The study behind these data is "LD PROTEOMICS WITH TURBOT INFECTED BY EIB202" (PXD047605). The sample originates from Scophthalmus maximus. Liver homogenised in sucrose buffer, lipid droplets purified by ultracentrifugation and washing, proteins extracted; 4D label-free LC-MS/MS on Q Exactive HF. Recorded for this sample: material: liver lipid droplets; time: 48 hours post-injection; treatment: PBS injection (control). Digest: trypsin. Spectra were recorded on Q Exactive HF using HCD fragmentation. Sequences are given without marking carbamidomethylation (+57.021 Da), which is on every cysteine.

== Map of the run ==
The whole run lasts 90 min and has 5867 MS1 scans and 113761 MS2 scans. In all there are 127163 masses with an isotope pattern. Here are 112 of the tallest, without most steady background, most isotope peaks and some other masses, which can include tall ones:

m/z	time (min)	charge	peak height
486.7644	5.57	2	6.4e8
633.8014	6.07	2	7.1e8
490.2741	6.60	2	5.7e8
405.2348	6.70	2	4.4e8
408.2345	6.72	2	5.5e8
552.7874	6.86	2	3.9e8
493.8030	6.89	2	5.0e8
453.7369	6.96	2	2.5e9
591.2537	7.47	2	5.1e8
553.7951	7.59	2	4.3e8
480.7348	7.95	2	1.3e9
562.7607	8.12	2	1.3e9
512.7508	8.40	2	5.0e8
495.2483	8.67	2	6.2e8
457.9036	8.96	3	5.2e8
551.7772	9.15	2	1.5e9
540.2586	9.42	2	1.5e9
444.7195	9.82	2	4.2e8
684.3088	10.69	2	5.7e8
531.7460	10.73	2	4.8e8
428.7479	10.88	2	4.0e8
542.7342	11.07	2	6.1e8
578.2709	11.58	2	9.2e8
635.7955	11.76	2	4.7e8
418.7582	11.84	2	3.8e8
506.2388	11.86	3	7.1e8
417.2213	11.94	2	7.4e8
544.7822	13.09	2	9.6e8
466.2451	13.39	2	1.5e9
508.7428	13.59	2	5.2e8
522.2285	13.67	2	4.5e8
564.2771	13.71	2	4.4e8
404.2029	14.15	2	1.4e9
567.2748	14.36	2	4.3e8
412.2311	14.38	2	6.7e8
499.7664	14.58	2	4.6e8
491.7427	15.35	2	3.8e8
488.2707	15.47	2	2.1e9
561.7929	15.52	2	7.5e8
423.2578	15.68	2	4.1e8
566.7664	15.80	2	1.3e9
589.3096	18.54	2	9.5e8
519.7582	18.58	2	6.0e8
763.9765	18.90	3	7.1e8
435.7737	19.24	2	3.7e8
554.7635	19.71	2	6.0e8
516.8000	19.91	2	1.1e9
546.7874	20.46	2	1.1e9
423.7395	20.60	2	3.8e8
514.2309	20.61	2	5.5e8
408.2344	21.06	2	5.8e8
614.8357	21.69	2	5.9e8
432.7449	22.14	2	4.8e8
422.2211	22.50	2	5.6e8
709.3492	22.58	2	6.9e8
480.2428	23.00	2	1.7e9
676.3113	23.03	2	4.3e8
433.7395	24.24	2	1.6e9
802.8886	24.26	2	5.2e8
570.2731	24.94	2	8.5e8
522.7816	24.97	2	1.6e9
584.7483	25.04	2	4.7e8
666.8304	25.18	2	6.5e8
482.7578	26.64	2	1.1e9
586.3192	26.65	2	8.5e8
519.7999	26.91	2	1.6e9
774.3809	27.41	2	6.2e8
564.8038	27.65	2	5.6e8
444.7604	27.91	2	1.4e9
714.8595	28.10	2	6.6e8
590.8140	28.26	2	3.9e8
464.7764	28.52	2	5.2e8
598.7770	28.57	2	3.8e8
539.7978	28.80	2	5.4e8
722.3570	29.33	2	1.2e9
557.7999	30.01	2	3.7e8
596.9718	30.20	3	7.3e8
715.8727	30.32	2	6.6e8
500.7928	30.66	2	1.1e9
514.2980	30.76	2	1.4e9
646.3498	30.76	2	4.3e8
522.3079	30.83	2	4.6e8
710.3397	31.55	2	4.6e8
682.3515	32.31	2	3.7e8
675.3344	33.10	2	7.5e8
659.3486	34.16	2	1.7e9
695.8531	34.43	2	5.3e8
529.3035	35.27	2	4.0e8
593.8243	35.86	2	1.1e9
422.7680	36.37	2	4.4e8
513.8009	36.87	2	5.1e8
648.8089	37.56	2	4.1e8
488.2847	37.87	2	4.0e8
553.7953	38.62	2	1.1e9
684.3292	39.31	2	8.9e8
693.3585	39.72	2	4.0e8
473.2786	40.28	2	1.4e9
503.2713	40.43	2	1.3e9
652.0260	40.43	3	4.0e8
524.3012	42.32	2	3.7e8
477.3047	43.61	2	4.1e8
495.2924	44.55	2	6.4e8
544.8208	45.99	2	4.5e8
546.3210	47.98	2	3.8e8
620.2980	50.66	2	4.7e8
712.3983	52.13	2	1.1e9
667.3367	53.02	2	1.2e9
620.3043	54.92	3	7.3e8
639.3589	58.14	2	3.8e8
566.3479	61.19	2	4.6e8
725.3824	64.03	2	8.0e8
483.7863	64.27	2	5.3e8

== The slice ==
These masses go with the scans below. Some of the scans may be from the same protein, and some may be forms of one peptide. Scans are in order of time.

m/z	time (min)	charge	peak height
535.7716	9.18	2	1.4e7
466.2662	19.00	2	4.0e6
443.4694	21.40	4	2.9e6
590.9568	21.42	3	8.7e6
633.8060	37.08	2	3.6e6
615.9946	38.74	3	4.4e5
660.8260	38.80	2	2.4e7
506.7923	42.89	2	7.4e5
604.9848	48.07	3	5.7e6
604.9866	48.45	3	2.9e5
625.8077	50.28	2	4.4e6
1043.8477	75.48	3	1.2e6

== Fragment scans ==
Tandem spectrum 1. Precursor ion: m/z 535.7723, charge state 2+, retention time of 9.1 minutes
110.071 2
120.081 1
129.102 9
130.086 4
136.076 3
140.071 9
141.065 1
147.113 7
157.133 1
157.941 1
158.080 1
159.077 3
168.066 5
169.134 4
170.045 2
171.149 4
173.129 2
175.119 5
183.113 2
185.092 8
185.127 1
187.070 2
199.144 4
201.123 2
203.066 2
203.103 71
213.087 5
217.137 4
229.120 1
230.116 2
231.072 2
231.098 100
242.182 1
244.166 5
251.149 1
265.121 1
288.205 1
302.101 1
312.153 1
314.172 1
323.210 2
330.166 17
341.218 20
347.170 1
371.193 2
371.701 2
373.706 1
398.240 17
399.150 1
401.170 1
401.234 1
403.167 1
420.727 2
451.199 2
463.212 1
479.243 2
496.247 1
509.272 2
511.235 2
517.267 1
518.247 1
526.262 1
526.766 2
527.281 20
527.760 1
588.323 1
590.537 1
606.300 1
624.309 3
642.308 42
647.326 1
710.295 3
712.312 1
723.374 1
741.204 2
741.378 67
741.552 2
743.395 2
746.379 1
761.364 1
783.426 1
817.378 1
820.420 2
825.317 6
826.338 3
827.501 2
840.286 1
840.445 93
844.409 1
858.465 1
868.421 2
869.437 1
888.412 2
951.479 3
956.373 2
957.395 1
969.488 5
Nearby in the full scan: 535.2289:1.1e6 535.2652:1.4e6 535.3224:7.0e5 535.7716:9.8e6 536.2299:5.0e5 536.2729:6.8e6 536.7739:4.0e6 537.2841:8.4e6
What it could be: {"TEVVDEGPPK": "confident"}
Source protein: peptidylprolyl isomerase (fkbp3, A0A2U9CVB1)
Assigned peaks: b2 = 231.098, y8 = 840.445, a2 = 203.103, y7 = 741.378, y6 = 642.308, y3 = 341.218, y5 = 527.281, b3 = 330.166, y4 = 398.240, y1-H2O = 129.102, y1 = 147.113, y9 = 969.488, b2-H2O = 213.087, y2 = 244.166, int. VV-CO = 171.149, int. VV = 199.144, y1-NH3 = 130.086, y9-H2O = 951.479, int. EG-CO = 159.077, int. EV-CO = 201.123, int. EG = 187.070, y5-H2O = 509.272, p-H2O²⁺ = 526.766, y7²⁺ = 371.193, y8²⁺ = 420.727, y3-H2O = 323.210, int. DEGP = 399.150, int. VVD = 314.172, b3-H2O = 312.153, y7-H2O = 723.374, int. EV = 229.120, b7-H2O = 712.312

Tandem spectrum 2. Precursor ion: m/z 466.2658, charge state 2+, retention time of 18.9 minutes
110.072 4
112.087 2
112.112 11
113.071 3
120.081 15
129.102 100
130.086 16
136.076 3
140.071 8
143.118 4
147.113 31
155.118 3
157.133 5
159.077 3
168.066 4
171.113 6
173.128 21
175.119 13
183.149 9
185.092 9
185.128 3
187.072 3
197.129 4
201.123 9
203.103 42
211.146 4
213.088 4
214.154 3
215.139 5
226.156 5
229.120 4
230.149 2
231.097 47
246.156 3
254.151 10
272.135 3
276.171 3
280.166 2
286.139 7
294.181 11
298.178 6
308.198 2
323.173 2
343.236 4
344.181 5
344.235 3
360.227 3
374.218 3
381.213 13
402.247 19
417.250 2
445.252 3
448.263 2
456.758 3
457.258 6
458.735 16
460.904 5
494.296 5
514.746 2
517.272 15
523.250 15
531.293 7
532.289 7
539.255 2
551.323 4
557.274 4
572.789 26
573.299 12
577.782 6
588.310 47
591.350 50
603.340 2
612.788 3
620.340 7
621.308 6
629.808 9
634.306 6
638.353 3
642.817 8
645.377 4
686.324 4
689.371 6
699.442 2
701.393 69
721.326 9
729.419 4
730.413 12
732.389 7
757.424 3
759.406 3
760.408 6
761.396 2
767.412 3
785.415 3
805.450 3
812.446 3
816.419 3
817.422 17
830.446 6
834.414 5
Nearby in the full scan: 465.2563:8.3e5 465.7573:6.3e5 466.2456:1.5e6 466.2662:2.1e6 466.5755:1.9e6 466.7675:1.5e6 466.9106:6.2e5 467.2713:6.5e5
What it could be: {"[Gln->pyro-Glu]-QTKPLSFK": "confident"}
Source protein: peptidylprolyl isomerase (fkbp3, A0A2U9CVB1)
Assigned peaks: y1-H2O = 129.102, y5 = 591.350, y1 = 147.113, y1-NH3 = 130.086, immonium F = 120.081, y3 = 381.213, y2 = 294.181, a2 = 185.092, b6-H2O = 620.340, p-H2O²⁺ = 457.258, y4 = 494.296, b5 = 551.323, b2 = 213.088, b7-H2O = 767.412, a7 = 757.424, y2-H2O = 276.171, b7 = 785.415, y6²⁺ = 360.227, b6 = 638.353, b3-H2O = 323.173
Looks chimeric with: TEIADLNR, 2+, precursor 466.25. Ions: y1 = 175.119, b2 = 231.097, b3 = 344.181, y3 = 402.247, y4 = 517.272, y5 = 588.310, y6 = 701.393

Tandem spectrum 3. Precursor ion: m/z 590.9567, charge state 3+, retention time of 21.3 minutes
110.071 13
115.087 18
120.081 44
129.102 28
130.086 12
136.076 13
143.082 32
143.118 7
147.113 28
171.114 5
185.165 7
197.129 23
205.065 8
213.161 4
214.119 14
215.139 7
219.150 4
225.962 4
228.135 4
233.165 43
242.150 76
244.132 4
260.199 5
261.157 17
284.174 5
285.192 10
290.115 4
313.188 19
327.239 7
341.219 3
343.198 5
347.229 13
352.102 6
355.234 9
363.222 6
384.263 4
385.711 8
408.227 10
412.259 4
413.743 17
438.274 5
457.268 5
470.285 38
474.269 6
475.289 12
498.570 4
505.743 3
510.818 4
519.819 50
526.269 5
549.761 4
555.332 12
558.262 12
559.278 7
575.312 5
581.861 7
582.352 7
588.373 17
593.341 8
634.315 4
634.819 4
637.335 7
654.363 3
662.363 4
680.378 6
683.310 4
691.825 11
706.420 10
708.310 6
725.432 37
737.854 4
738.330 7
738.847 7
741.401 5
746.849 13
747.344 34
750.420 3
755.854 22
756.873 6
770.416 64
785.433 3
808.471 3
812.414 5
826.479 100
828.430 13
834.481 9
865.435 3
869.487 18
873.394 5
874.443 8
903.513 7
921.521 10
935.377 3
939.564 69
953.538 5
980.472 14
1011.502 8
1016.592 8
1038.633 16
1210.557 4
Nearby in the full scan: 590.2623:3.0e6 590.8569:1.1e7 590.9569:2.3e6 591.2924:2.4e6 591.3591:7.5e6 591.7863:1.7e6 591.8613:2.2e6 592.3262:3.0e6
What it could be: {"FIQDNAAHSFLNEHK": "confident"}
Source protein: peptidylprolyl isomerase (fkbp3, A0A2U9CVB1)
Assigned peaks: immonium F = 120.081, a2 = 233.165, y13-NH3²⁺ = 747.344, y1 = 147.113, y1-H2O = 129.102, y13²⁺ = 755.854, b2 = 261.157, immonium H = 110.071, y13-H2O²⁺ = 746.849, y1-NH3 = 130.086, y12²⁺ = 691.825, y8 = 1011.502, y7 = 874.443, y2 = 284.174, y11²⁺ M+1 = 634.819, y12-NH3²⁺ = 683.310, y11²⁺ = 634.315
Looks chimeric with: AAVITHLQSLK, 2+, precursor 590.86. Ions: b2 = 143.082, b3 = 242.150, y2 = 260.199, y3 = 347.229, b4 = 355.234, y4 = 475.289, y5 = 588.373, b6 = 593.341, b7 = 706.420, y6 = 725.432, y7 = 826.479, b8 = 834.481, b9 = 921.521, y8 = 939.564, y9 = 1038.633

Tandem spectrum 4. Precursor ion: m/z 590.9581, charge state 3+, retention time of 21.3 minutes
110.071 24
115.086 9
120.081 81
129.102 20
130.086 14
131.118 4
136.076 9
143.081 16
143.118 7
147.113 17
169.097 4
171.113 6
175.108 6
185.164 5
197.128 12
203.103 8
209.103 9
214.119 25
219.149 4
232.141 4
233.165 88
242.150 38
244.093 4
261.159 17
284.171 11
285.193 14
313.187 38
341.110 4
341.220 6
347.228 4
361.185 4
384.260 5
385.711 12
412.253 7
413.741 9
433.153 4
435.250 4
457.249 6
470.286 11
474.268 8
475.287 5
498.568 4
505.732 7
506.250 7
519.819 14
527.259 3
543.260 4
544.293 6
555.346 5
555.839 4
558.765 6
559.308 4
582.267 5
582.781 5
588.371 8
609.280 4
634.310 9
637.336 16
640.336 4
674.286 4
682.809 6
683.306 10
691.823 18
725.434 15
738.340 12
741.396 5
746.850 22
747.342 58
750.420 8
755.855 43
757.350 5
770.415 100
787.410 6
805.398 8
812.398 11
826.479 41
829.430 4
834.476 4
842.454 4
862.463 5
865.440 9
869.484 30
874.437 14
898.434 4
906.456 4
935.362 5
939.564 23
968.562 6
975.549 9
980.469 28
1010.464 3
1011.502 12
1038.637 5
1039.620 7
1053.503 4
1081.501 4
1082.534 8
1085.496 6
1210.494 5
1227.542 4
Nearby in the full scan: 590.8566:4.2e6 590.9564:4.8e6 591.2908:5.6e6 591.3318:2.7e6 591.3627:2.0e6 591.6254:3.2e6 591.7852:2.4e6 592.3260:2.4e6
Same precursor as scan 3 and at about the same time. Recurring here: scan 3's b2, y1, y2, y7, y8, y11²⁺, y12²⁺ and y13²⁺.
What it could be: {"FIQDNAAHSFLNEHK": "confident"}
Source protein: peptidylprolyl isomerase (fkbp3, A0A2U9CVB1)
Assigned peaks: a2 = 233.165, immonium F = 120.081, y13-NH3²⁺ = 747.342, y13²⁺ = 755.855, immonium H = 110.071, y13-H2O²⁺ = 746.850, y1-H2O = 129.102, y12²⁺ = 691.823, y1 = 147.113, b2 = 261.159, y1-NH3 = 130.086, y7 = 874.437, y8 = 1011.502, y2 = 284.171, y14²⁺ = 812.398, y12-NH3²⁺ = 683.306, y11²⁺ = 634.310, y9 = 1082.534, y8²⁺ = 506.250, y12-H2O²⁺ = 682.809, y6 = 787.410, y5 = 640.336, y4 = 527.259
Looks chimeric with: AAVITHLQSLK, 2+, precursor 590.86. Ions: b2 = 143.081, b3 = 242.150, y3 = 347.228, y4 = 475.287, y5 = 588.371, y7 = 826.479, b8 = 834.476, y8 = 939.564

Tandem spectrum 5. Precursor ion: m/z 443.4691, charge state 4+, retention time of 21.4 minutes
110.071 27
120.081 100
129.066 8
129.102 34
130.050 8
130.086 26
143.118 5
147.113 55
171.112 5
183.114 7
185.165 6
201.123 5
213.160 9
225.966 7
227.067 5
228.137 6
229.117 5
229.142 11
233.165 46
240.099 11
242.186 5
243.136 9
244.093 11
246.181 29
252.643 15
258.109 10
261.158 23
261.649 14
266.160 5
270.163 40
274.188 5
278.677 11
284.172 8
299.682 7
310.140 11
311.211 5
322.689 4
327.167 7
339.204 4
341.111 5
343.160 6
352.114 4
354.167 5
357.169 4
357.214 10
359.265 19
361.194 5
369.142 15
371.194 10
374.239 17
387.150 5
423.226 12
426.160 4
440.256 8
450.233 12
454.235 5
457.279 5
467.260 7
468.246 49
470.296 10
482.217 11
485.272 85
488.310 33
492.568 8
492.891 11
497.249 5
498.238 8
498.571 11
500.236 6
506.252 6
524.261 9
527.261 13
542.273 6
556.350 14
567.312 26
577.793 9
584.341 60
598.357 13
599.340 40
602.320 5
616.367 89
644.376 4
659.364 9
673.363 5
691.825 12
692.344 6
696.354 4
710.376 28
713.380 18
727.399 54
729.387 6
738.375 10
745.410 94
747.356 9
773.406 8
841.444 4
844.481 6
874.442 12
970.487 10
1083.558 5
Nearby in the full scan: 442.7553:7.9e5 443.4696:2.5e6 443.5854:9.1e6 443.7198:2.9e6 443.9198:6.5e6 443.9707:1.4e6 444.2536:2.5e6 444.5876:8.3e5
Same neutral mass as scan 3, in a different charge state and at about the same time. The peaks in common include that scan's b2, y1, y2, y7 and y12²⁺.
What it could be: {"FIQDNAAHSFLNEHK": "confident"}
Source protein: peptidylprolyl isomerase (fkbp3, A0A2U9CVB1)
Assigned peaks: immonium F = 120.081, y1 = 147.113, a2 = 233.165, y1-H2O = 129.102, immonium H = 110.071, y1-NH3 = 130.086, b2 = 261.158, y4 = 527.261, y7 = 874.442, y12²⁺ = 691.825, y2 = 284.172, y8²⁺ = 506.252, y2-H2O = 266.160, y8-H2O²⁺ = 497.249

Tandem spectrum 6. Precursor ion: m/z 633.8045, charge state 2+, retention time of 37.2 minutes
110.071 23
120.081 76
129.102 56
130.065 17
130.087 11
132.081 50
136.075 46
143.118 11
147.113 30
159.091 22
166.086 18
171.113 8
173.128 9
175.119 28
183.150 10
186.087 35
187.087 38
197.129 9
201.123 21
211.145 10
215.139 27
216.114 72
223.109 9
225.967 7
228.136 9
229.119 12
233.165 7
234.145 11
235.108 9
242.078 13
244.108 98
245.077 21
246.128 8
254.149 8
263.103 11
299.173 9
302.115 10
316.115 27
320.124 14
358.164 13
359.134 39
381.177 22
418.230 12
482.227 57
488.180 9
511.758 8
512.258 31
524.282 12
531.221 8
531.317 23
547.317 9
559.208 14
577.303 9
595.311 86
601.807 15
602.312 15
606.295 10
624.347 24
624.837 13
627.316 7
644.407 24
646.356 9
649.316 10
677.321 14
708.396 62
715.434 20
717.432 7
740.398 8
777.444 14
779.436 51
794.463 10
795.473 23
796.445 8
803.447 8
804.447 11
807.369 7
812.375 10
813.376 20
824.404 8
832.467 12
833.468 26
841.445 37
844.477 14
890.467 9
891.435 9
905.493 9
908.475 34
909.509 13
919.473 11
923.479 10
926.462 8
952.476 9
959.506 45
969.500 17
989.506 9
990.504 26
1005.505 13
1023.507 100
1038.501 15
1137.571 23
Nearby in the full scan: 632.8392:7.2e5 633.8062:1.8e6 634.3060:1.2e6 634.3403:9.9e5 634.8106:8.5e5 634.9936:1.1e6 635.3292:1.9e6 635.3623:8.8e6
What it could be: {"GWDEAILTM[Oxidation]SK": "confident"}
Source protein: peptidylprolyl isomerase (fkbp3, A0A2U9CVB1)
Assigned peaks: y9 = 1023.507, b2 = 244.108, y5 = 595.311, a2 = 216.114, y6 = 708.396, y4 = 482.227, y1-H2O = 129.102, y7 = 779.436, y9-CH4SO = 959.506, b3 = 359.134, y8 = 908.475, y9²⁺ = 512.258, y1 = 147.113, int. DEA = 316.115, y5-CH4SO = 531.317, immonium W = 159.091, y3 = 381.177, y7-CH4SO = 715.434, p-CH4SO²⁺ M+1 = 602.312, p-CH4SO²⁺ = 601.807, b5 = 559.208, y8-CH4SO = 844.477, y9-H2O = 1005.505, y4-CH4SO = 418.230, y2 = 234.145, y1-NH3 = 130.087, y8-NH3 = 891.435, y8-H2O = 890.467, b4 = 488.180, y5-H2O = 577.303, a5 = 531.221

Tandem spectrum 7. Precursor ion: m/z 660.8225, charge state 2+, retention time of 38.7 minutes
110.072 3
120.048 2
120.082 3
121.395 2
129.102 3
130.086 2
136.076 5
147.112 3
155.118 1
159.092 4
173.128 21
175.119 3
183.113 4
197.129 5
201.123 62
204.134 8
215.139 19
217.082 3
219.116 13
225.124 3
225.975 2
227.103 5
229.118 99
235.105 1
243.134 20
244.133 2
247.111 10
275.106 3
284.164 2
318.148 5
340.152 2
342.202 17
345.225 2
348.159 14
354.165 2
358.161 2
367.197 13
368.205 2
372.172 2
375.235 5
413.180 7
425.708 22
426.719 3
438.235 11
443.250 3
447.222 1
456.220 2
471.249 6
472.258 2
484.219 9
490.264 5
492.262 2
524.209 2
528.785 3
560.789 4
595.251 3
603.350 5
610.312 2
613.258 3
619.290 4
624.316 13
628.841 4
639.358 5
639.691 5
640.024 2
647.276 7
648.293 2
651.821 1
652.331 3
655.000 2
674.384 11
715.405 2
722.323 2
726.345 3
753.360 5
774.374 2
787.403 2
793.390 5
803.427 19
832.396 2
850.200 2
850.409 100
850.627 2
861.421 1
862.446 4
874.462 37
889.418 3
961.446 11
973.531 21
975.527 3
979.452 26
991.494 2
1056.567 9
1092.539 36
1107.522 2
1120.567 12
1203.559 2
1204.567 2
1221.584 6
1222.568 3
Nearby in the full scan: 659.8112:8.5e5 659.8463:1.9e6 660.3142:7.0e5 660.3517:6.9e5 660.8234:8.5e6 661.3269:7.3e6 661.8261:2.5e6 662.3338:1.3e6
What it could be: {"VEIEPEWAYGK": "fairly confident"}
Source protein: peptidylprolyl isomerase (fkbp3, A0A2U9CVB1)
Assigned peaks: y7 = 850.409, b2 = 229.118, a2 = 201.123, y9 = 1092.539, y8 = 979.452, y7²⁺ = 425.708, int. EI = 243.134, int. EI-CO = 215.139, b3 = 342.202, y3 = 367.197, y5 = 624.316, y4 = 438.235, y8-H2O = 961.446, int. PEWA = 484.219, y2 = 204.134, int. PEW = 413.180, b4 = 471.249, y10 = 1221.584, immonium Y = 136.076, y6 = 753.360, int. EP = 227.103, immonium W = 159.092, y1-H2O = 129.102, y1 = 147.112, int. EI-H2O = 225.124, a4 = 443.250, y10-H2O M+1 = 1204.567, y10-H2O = 1203.559, y7-H2O = 832.396, y1-NH3 = 130.086, p-H2O²⁺ = 651.821
Looks chimeric with: TVM[Oxidation]VAEALDISR, 2+, precursor 660.85. Ions: y1 = 175.119, b3 = 348.159, y3 = 375.235, y4 = 490.264, y5 = 603.350, y6 = 674.384, y7 = 803.427, y8 = 874.462, y9 = 973.531, y10 = 1120.567

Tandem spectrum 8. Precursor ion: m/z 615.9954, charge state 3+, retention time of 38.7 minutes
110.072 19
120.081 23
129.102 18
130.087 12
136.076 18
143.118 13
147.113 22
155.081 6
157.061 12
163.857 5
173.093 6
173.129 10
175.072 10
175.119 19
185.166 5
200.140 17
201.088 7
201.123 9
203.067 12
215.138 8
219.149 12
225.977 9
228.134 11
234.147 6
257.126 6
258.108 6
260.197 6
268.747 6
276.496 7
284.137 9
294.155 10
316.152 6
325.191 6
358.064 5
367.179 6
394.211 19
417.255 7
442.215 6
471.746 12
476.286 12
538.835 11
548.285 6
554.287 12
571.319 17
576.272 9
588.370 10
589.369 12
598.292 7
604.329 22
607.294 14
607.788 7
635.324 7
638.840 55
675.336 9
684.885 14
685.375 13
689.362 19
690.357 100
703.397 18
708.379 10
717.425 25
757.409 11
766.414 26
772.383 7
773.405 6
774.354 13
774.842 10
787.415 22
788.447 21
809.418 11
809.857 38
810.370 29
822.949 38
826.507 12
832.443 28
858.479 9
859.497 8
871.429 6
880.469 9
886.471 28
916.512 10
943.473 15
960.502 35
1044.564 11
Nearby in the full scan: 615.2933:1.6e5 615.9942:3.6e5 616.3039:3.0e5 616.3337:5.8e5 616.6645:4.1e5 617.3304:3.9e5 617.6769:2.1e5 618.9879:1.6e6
What it could be: {"RFIGTDPVQEVTEQVK": "confident"}
Source protein: peptidylprolyl isomerase (fkbp3, A0A2U9CVB1)
Assigned peaks: b6 = 690.357, y8 = 960.502, b8 = 886.471, y7 = 832.443, immonium F = 120.081, y1 = 147.113, y5 = 604.329, b7 = 787.415, b7²⁺ = 394.211, y1-H2O = 129.102, y6 = 703.397, y8-NH3 = 943.473, y8-H2O²⁺ = 471.746, y1-NH3 = 130.087, y5-NH3²⁺ = 294.155, a8 = 858.479, b3 = 417.255
Looks chimeric with: VFAEEVQQQAQLSTIR, 3+, precursor 616.33. Ions: y1 = 175.119, y4 = 476.286, y5 = 589.369, b6 = 675.336, y6 = 717.425

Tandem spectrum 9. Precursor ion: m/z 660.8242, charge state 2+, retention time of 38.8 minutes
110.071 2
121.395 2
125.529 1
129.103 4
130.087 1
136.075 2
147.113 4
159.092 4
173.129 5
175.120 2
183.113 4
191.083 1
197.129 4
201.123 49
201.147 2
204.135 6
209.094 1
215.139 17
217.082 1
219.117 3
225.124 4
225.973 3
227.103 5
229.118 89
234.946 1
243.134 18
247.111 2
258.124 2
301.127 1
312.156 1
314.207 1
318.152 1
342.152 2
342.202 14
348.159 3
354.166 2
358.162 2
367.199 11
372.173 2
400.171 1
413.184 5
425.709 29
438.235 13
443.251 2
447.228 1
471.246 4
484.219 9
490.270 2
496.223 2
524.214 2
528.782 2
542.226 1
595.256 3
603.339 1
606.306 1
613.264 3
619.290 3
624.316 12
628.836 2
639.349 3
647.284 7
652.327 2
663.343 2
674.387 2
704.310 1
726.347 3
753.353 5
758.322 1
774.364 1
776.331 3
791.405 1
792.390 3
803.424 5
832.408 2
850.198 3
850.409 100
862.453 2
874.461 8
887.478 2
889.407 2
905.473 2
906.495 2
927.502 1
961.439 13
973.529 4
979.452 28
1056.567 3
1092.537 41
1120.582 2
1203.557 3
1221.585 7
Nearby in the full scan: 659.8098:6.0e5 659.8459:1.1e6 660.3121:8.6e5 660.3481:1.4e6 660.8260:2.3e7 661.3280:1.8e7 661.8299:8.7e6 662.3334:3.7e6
Same precursor as scan 7 and at about the same time. The peaks in common include that scan's y4, y5, y6, y7, y7²⁺, y8, y9 and y10.
What it could be: {"VEIEPEWAYGK": "confident"}
Source protein: peptidylprolyl isomerase (fkbp3, A0A2U9CVB1)
Assigned peaks: y7 = 850.409, b2 = 229.118, a2 = 201.123, y9 = 1092.537, y7²⁺ = 425.709, y8 = 979.452, int. EI = 243.134, int. EI-CO = 215.139, b3 = 342.202, y4 = 438.235, y8-H2O = 961.439, y5 = 624.316, y3 = 367.199, int. PEWA = 484.219, y10 = 1221.585, int. PEWAY = 647.284, y2 = 204.135, int. EP = 227.103, y6 = 753.353, int. PEW = 413.184, b4 = 471.246, immonium W = 159.092, int. EI-H2O = 225.124, y1-H2O = 129.103, y1 = 147.113, a4 = 443.251, immonium Y = 136.075, int. WA = 258.124, int. EP-H2O = 209.094, y1-NH3 = 130.087, int. EPEW = 542.226, a3 = 314.207
Looks chimeric with: TVM[Oxidation]VAEALDISR, 2+, precursor 660.85. Ions: y1 = 175.120, b3 = 348.159, b4 = 447.228, y6 = 674.387, y7 = 803.424, y8 = 874.461, y9 = 973.529

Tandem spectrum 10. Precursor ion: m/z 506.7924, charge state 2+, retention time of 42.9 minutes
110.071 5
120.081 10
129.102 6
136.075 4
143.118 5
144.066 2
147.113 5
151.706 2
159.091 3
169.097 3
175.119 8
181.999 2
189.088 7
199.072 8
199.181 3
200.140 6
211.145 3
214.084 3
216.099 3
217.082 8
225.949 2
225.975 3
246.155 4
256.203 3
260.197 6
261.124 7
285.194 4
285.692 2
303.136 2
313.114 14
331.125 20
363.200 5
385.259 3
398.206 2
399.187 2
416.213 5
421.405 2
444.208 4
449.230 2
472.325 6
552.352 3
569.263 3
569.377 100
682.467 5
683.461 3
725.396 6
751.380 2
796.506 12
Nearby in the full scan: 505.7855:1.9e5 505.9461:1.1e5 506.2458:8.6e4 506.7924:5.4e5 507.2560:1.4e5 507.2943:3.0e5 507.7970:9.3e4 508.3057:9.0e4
What it could be: {"DTNIPLLAR": "confident"}
Source protein: peptidylprolyl isomerase (fkbp3, A0A2U9CVB1)
Assigned peaks: y5 = 569.377, b3 = 331.125, b3-H2O = 313.114, y7 = 796.506, b2-H2O = 199.072, b2 = 217.082, y1 = 175.119, a2 = 189.088, y4 = 472.325, a4 = 416.213, y6 = 682.467, y2 = 246.155, b4 = 444.208, y5²⁺ = 285.194, y5-NH3 = 552.352, int. TN = 216.099, int. IP = 211.145

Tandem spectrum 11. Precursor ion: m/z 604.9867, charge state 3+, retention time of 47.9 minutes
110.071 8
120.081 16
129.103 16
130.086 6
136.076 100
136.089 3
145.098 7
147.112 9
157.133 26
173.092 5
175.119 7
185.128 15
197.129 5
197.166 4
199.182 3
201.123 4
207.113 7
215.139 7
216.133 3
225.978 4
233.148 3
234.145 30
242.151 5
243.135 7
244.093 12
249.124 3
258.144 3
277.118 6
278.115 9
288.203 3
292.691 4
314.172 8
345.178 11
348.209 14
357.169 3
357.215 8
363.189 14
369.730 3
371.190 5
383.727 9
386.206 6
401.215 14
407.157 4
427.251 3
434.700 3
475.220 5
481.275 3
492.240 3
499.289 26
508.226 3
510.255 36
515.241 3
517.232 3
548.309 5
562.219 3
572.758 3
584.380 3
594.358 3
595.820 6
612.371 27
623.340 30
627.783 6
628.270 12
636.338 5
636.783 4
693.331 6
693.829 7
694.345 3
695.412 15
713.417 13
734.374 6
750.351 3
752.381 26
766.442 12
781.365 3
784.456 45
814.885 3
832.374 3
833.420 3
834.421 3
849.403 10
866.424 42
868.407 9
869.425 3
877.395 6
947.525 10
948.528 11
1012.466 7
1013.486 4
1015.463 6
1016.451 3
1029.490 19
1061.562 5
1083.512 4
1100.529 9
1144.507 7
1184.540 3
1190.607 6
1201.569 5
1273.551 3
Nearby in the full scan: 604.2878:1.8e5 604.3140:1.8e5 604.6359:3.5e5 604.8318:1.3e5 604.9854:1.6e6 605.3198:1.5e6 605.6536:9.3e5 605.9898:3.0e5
What it could be: {"KEQLITAYNELFESK": "confident"}
Source protein: peptidylprolyl isomerase (fkbp3, A0A2U9CVB1)
Assigned peaks: immonium Y = 136.076, b7 = 784.456, y7 = 866.424, y4 = 510.255, y5 = 623.340, y2 = 234.145, b5 = 612.371, b4 = 499.289, y6 = 752.381, y8 = 1029.490, y1-H2O = 129.103, immonium F = 120.081, b6-H2O = 695.412, b6-H2O²⁺ = 348.209, y3 = 363.189, b6 = 713.417, b7-H2O = 766.442, int. NE = 244.093, b8 M+1 = 948.528, y3-H2O = 345.178, b8 = 947.525, y7-NH3 = 849.403, y1 = 147.112, int. YN = 278.115, y9 = 1100.529, b7-H2O²⁺ = 383.727, b6²⁺ = 357.215, y8-NH3 = 1012.466, int. EL = 243.135, int. IT = 215.139, int. FE = 277.118, b3 = 386.206, y1-NH3 = 130.086, y6-H2O = 734.374, b10 = 1190.607, int. IT-H2O = 197.129, int. EQL = 371.190, int. QL = 242.151, y3-H2O²⁺ = 173.092, b9 = 1061.562, y10 = 1201.569, int. YNE = 407.157, int. FE-CO = 249.124, a5 = 584.380, b5-H2O = 594.358, y10-NH3 = 1184.540, y4-H2O = 492.240, y2-H2O = 216.133, b2 = 258.144, b4-H2O = 481.275
Looks chimeric with: AIELLQEFSDQHPER, 3+, precursor 604.64. Ions: y1 = 175.119, b2 = 185.128, b3 = 314.172, y3 = 401.215, y8 = 1015.463, y9 = 1144.507

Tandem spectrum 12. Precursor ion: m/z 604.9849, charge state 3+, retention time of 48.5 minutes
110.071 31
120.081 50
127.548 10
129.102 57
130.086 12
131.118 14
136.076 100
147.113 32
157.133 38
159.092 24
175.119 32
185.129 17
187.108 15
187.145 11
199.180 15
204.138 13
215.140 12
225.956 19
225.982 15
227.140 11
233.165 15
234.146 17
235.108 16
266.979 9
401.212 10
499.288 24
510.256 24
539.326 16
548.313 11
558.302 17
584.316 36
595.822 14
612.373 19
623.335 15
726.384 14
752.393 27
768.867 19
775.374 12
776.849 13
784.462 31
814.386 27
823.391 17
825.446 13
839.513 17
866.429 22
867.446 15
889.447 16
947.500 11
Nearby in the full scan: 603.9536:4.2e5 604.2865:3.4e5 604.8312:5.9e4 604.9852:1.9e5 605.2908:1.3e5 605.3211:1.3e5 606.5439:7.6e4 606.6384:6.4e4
The same precursor as scan 11. Recurring here: scan 11's b4, b5, b7, y1, y2, y4, y5 and y7.
What it could be: {"KEQLITAYNELFESK": "confident"}
Source protein: peptidylprolyl isomerase (fkbp3, A0A2U9CVB1)
Assigned peaks: immonium Y = 136.076, y1-H2O = 129.102, immonium F = 120.081, y1 = 147.113, b7 = 784.462, y4 = 510.256, b4 = 499.288, y7 = 866.429, b5 = 612.373, y2 = 234.146, y5 = 623.335, y1-NH3 = 130.086

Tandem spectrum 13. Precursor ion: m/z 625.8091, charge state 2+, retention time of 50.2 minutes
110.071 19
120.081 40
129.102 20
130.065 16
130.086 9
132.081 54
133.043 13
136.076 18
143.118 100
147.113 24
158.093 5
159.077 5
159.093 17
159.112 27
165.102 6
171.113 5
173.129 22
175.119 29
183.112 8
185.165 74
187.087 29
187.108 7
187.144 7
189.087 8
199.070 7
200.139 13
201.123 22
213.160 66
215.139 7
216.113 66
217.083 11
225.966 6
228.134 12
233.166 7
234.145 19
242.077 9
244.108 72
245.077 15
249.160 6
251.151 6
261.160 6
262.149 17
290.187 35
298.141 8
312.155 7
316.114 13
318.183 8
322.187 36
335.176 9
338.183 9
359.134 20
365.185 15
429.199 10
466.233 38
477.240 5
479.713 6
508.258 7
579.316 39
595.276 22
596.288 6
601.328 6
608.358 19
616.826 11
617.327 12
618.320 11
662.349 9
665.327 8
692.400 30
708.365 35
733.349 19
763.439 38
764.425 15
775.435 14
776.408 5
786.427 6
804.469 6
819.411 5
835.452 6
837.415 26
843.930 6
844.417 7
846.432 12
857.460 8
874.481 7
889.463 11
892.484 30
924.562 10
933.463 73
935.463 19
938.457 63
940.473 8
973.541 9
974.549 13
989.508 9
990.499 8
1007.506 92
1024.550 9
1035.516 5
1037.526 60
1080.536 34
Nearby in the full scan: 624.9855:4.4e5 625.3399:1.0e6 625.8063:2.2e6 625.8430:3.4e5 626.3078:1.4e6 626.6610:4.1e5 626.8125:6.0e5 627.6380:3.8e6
Against scan 6, this peptide measures about 15.99 Da lighter. Recurring here: that scan's b2, b3, y1 and y2. Moved by the same mass: that scan's y3 to 365.185, y4 to 466.233, y5 to 579.316, y6 to 692.400, y7 to 763.439.
What it could be: {"GWDEAILTMSK": "confident"}
Source protein: peptidylprolyl isomerase (fkbp3, A0A2U9CVB1)
Assigned peaks: y9 = 1007.506, b2 = 244.108, a2 = 216.113, y5 = 579.316, y7 = 763.439, y4 = 466.233, y6 = 692.400, y8 = 892.484, y1 = 147.113, b3 = 359.134, y1-H2O = 129.102, y2 = 234.145, immonium W = 159.093, y3 = 365.185, int. DEA = 316.114, int. DEAI = 429.199, y1-NH3 = 130.086

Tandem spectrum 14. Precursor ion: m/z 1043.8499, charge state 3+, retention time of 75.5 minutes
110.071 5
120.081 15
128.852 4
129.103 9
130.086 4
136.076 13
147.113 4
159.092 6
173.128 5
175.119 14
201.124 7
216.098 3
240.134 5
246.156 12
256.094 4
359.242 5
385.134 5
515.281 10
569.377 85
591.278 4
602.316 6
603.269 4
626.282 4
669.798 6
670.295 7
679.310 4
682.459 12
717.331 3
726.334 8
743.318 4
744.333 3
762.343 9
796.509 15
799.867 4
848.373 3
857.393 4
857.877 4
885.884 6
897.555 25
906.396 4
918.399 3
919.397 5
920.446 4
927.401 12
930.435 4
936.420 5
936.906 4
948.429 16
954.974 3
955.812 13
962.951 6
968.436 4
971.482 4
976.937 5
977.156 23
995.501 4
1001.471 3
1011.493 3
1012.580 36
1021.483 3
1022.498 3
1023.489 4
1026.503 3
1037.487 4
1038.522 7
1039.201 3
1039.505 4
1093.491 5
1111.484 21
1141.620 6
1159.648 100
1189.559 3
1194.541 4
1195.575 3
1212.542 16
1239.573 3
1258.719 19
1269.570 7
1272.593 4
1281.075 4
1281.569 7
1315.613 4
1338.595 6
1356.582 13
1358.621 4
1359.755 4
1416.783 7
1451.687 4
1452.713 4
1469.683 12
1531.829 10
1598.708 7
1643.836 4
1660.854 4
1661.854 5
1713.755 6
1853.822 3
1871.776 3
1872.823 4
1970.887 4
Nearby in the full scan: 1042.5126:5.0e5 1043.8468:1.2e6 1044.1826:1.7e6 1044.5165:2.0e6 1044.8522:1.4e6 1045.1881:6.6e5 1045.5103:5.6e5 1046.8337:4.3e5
Compared with scan 10, this peptide measures about 2116.96 Da heavier. Shared peaks include that scan's y1, y2, y5, y6 and y7.
What it could be: {"KGETVSCWYTGSLEDGTVFDTNIPLLAR": "confident"}
Source protein: peptidylprolyl isomerase (fkbp3, A0A2U9CVB1)
Assigned peaks: y10 = 1159.648, y5 = 569.377, y9 = 1012.580, y8 = 897.555, b9 = 1111.484, y11 = 1258.719, b8 = 948.429, b10 = 1212.542, y7 = 796.509, immonium F = 120.081, y1 = 175.119, immonium Y = 136.076, b12 = 1356.582, b13 = 1469.683, b17-H2O²⁺ = 927.401, y6 = 682.459, y2 = 246.156, y14 = 1531.829, b5 = 515.281, b7 = 762.343, b13-H2O²⁺ = 726.334, b23²⁺ M+1 = 1281.569, y13 = 1416.783, int. TV = 201.124, b11 = 1269.570, b14 = 1598.708, b12-NH3²⁺ = 670.295, y10-H2O = 1141.620, immonium W = 159.092, b12-H2O²⁺ = 669.798, b6 = 602.316, b16²⁺ = 885.884, b15 = 1713.755, b12-H2O = 1338.595, b18-H2O²⁺ = 976.937, y15 M+1 = 1661.854, int. TV-CO = 173.128, b9-H2O = 1093.491, y3 = 359.242, b17²⁺ = 936.420, y15 = 1660.854, y12 = 1359.755, b23²⁺ = 1281.075, b14²⁺ = 799.867, b10-H2O = 1194.541, b11-H2O²⁺ = 626.282, b13-H2O = 1451.687, y15-NH3 = 1643.836, b18 = 1970.887, int. TN = 216.098, b15-H2O²⁺ = 848.373, b17 = 1871.776, b17-H2O = 1853.822, b7-H2O = 744.333

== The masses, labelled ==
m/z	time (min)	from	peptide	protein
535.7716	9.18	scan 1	TEVVDEGPPK	fkbp3
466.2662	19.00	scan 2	[Gln->pyro-Glu]-QTKPLSFK	fkbp3
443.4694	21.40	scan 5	FIQDNAAHSFLNEHK	fkbp3
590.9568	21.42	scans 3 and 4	FIQDNAAHSFLNEHK	fkbp3
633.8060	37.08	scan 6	GWDEAILTM[Oxidation]SK	fkbp3
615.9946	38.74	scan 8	RFIGTDPVQEVTEQVK	fkbp3
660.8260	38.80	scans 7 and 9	VEIEPEWAYGK	fkbp3
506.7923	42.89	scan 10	DTNIPLLAR	fkbp3
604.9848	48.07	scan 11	KEQLITAYNELFESK	fkbp3
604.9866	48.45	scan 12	KEQLITAYNELFESK	fkbp3
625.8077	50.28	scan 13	GWDEAILTMSK	fkbp3
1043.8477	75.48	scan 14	KGETVSCWYTGSLEDGTVFDTNIPLLAR	fkbp3

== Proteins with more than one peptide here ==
- Scans 1, 2, 3, 4, 5, 6, 7, 8, 9, 10, 11, 12, 13 and 14: 9 peptides of peptidylprolyl isomerase (fkbp3, A0A2U9CVB1). These scans cover residues 27-41, 55-85, 98-107, 124-151, 155-162, 171-181 and 187-197 of its 221 residues.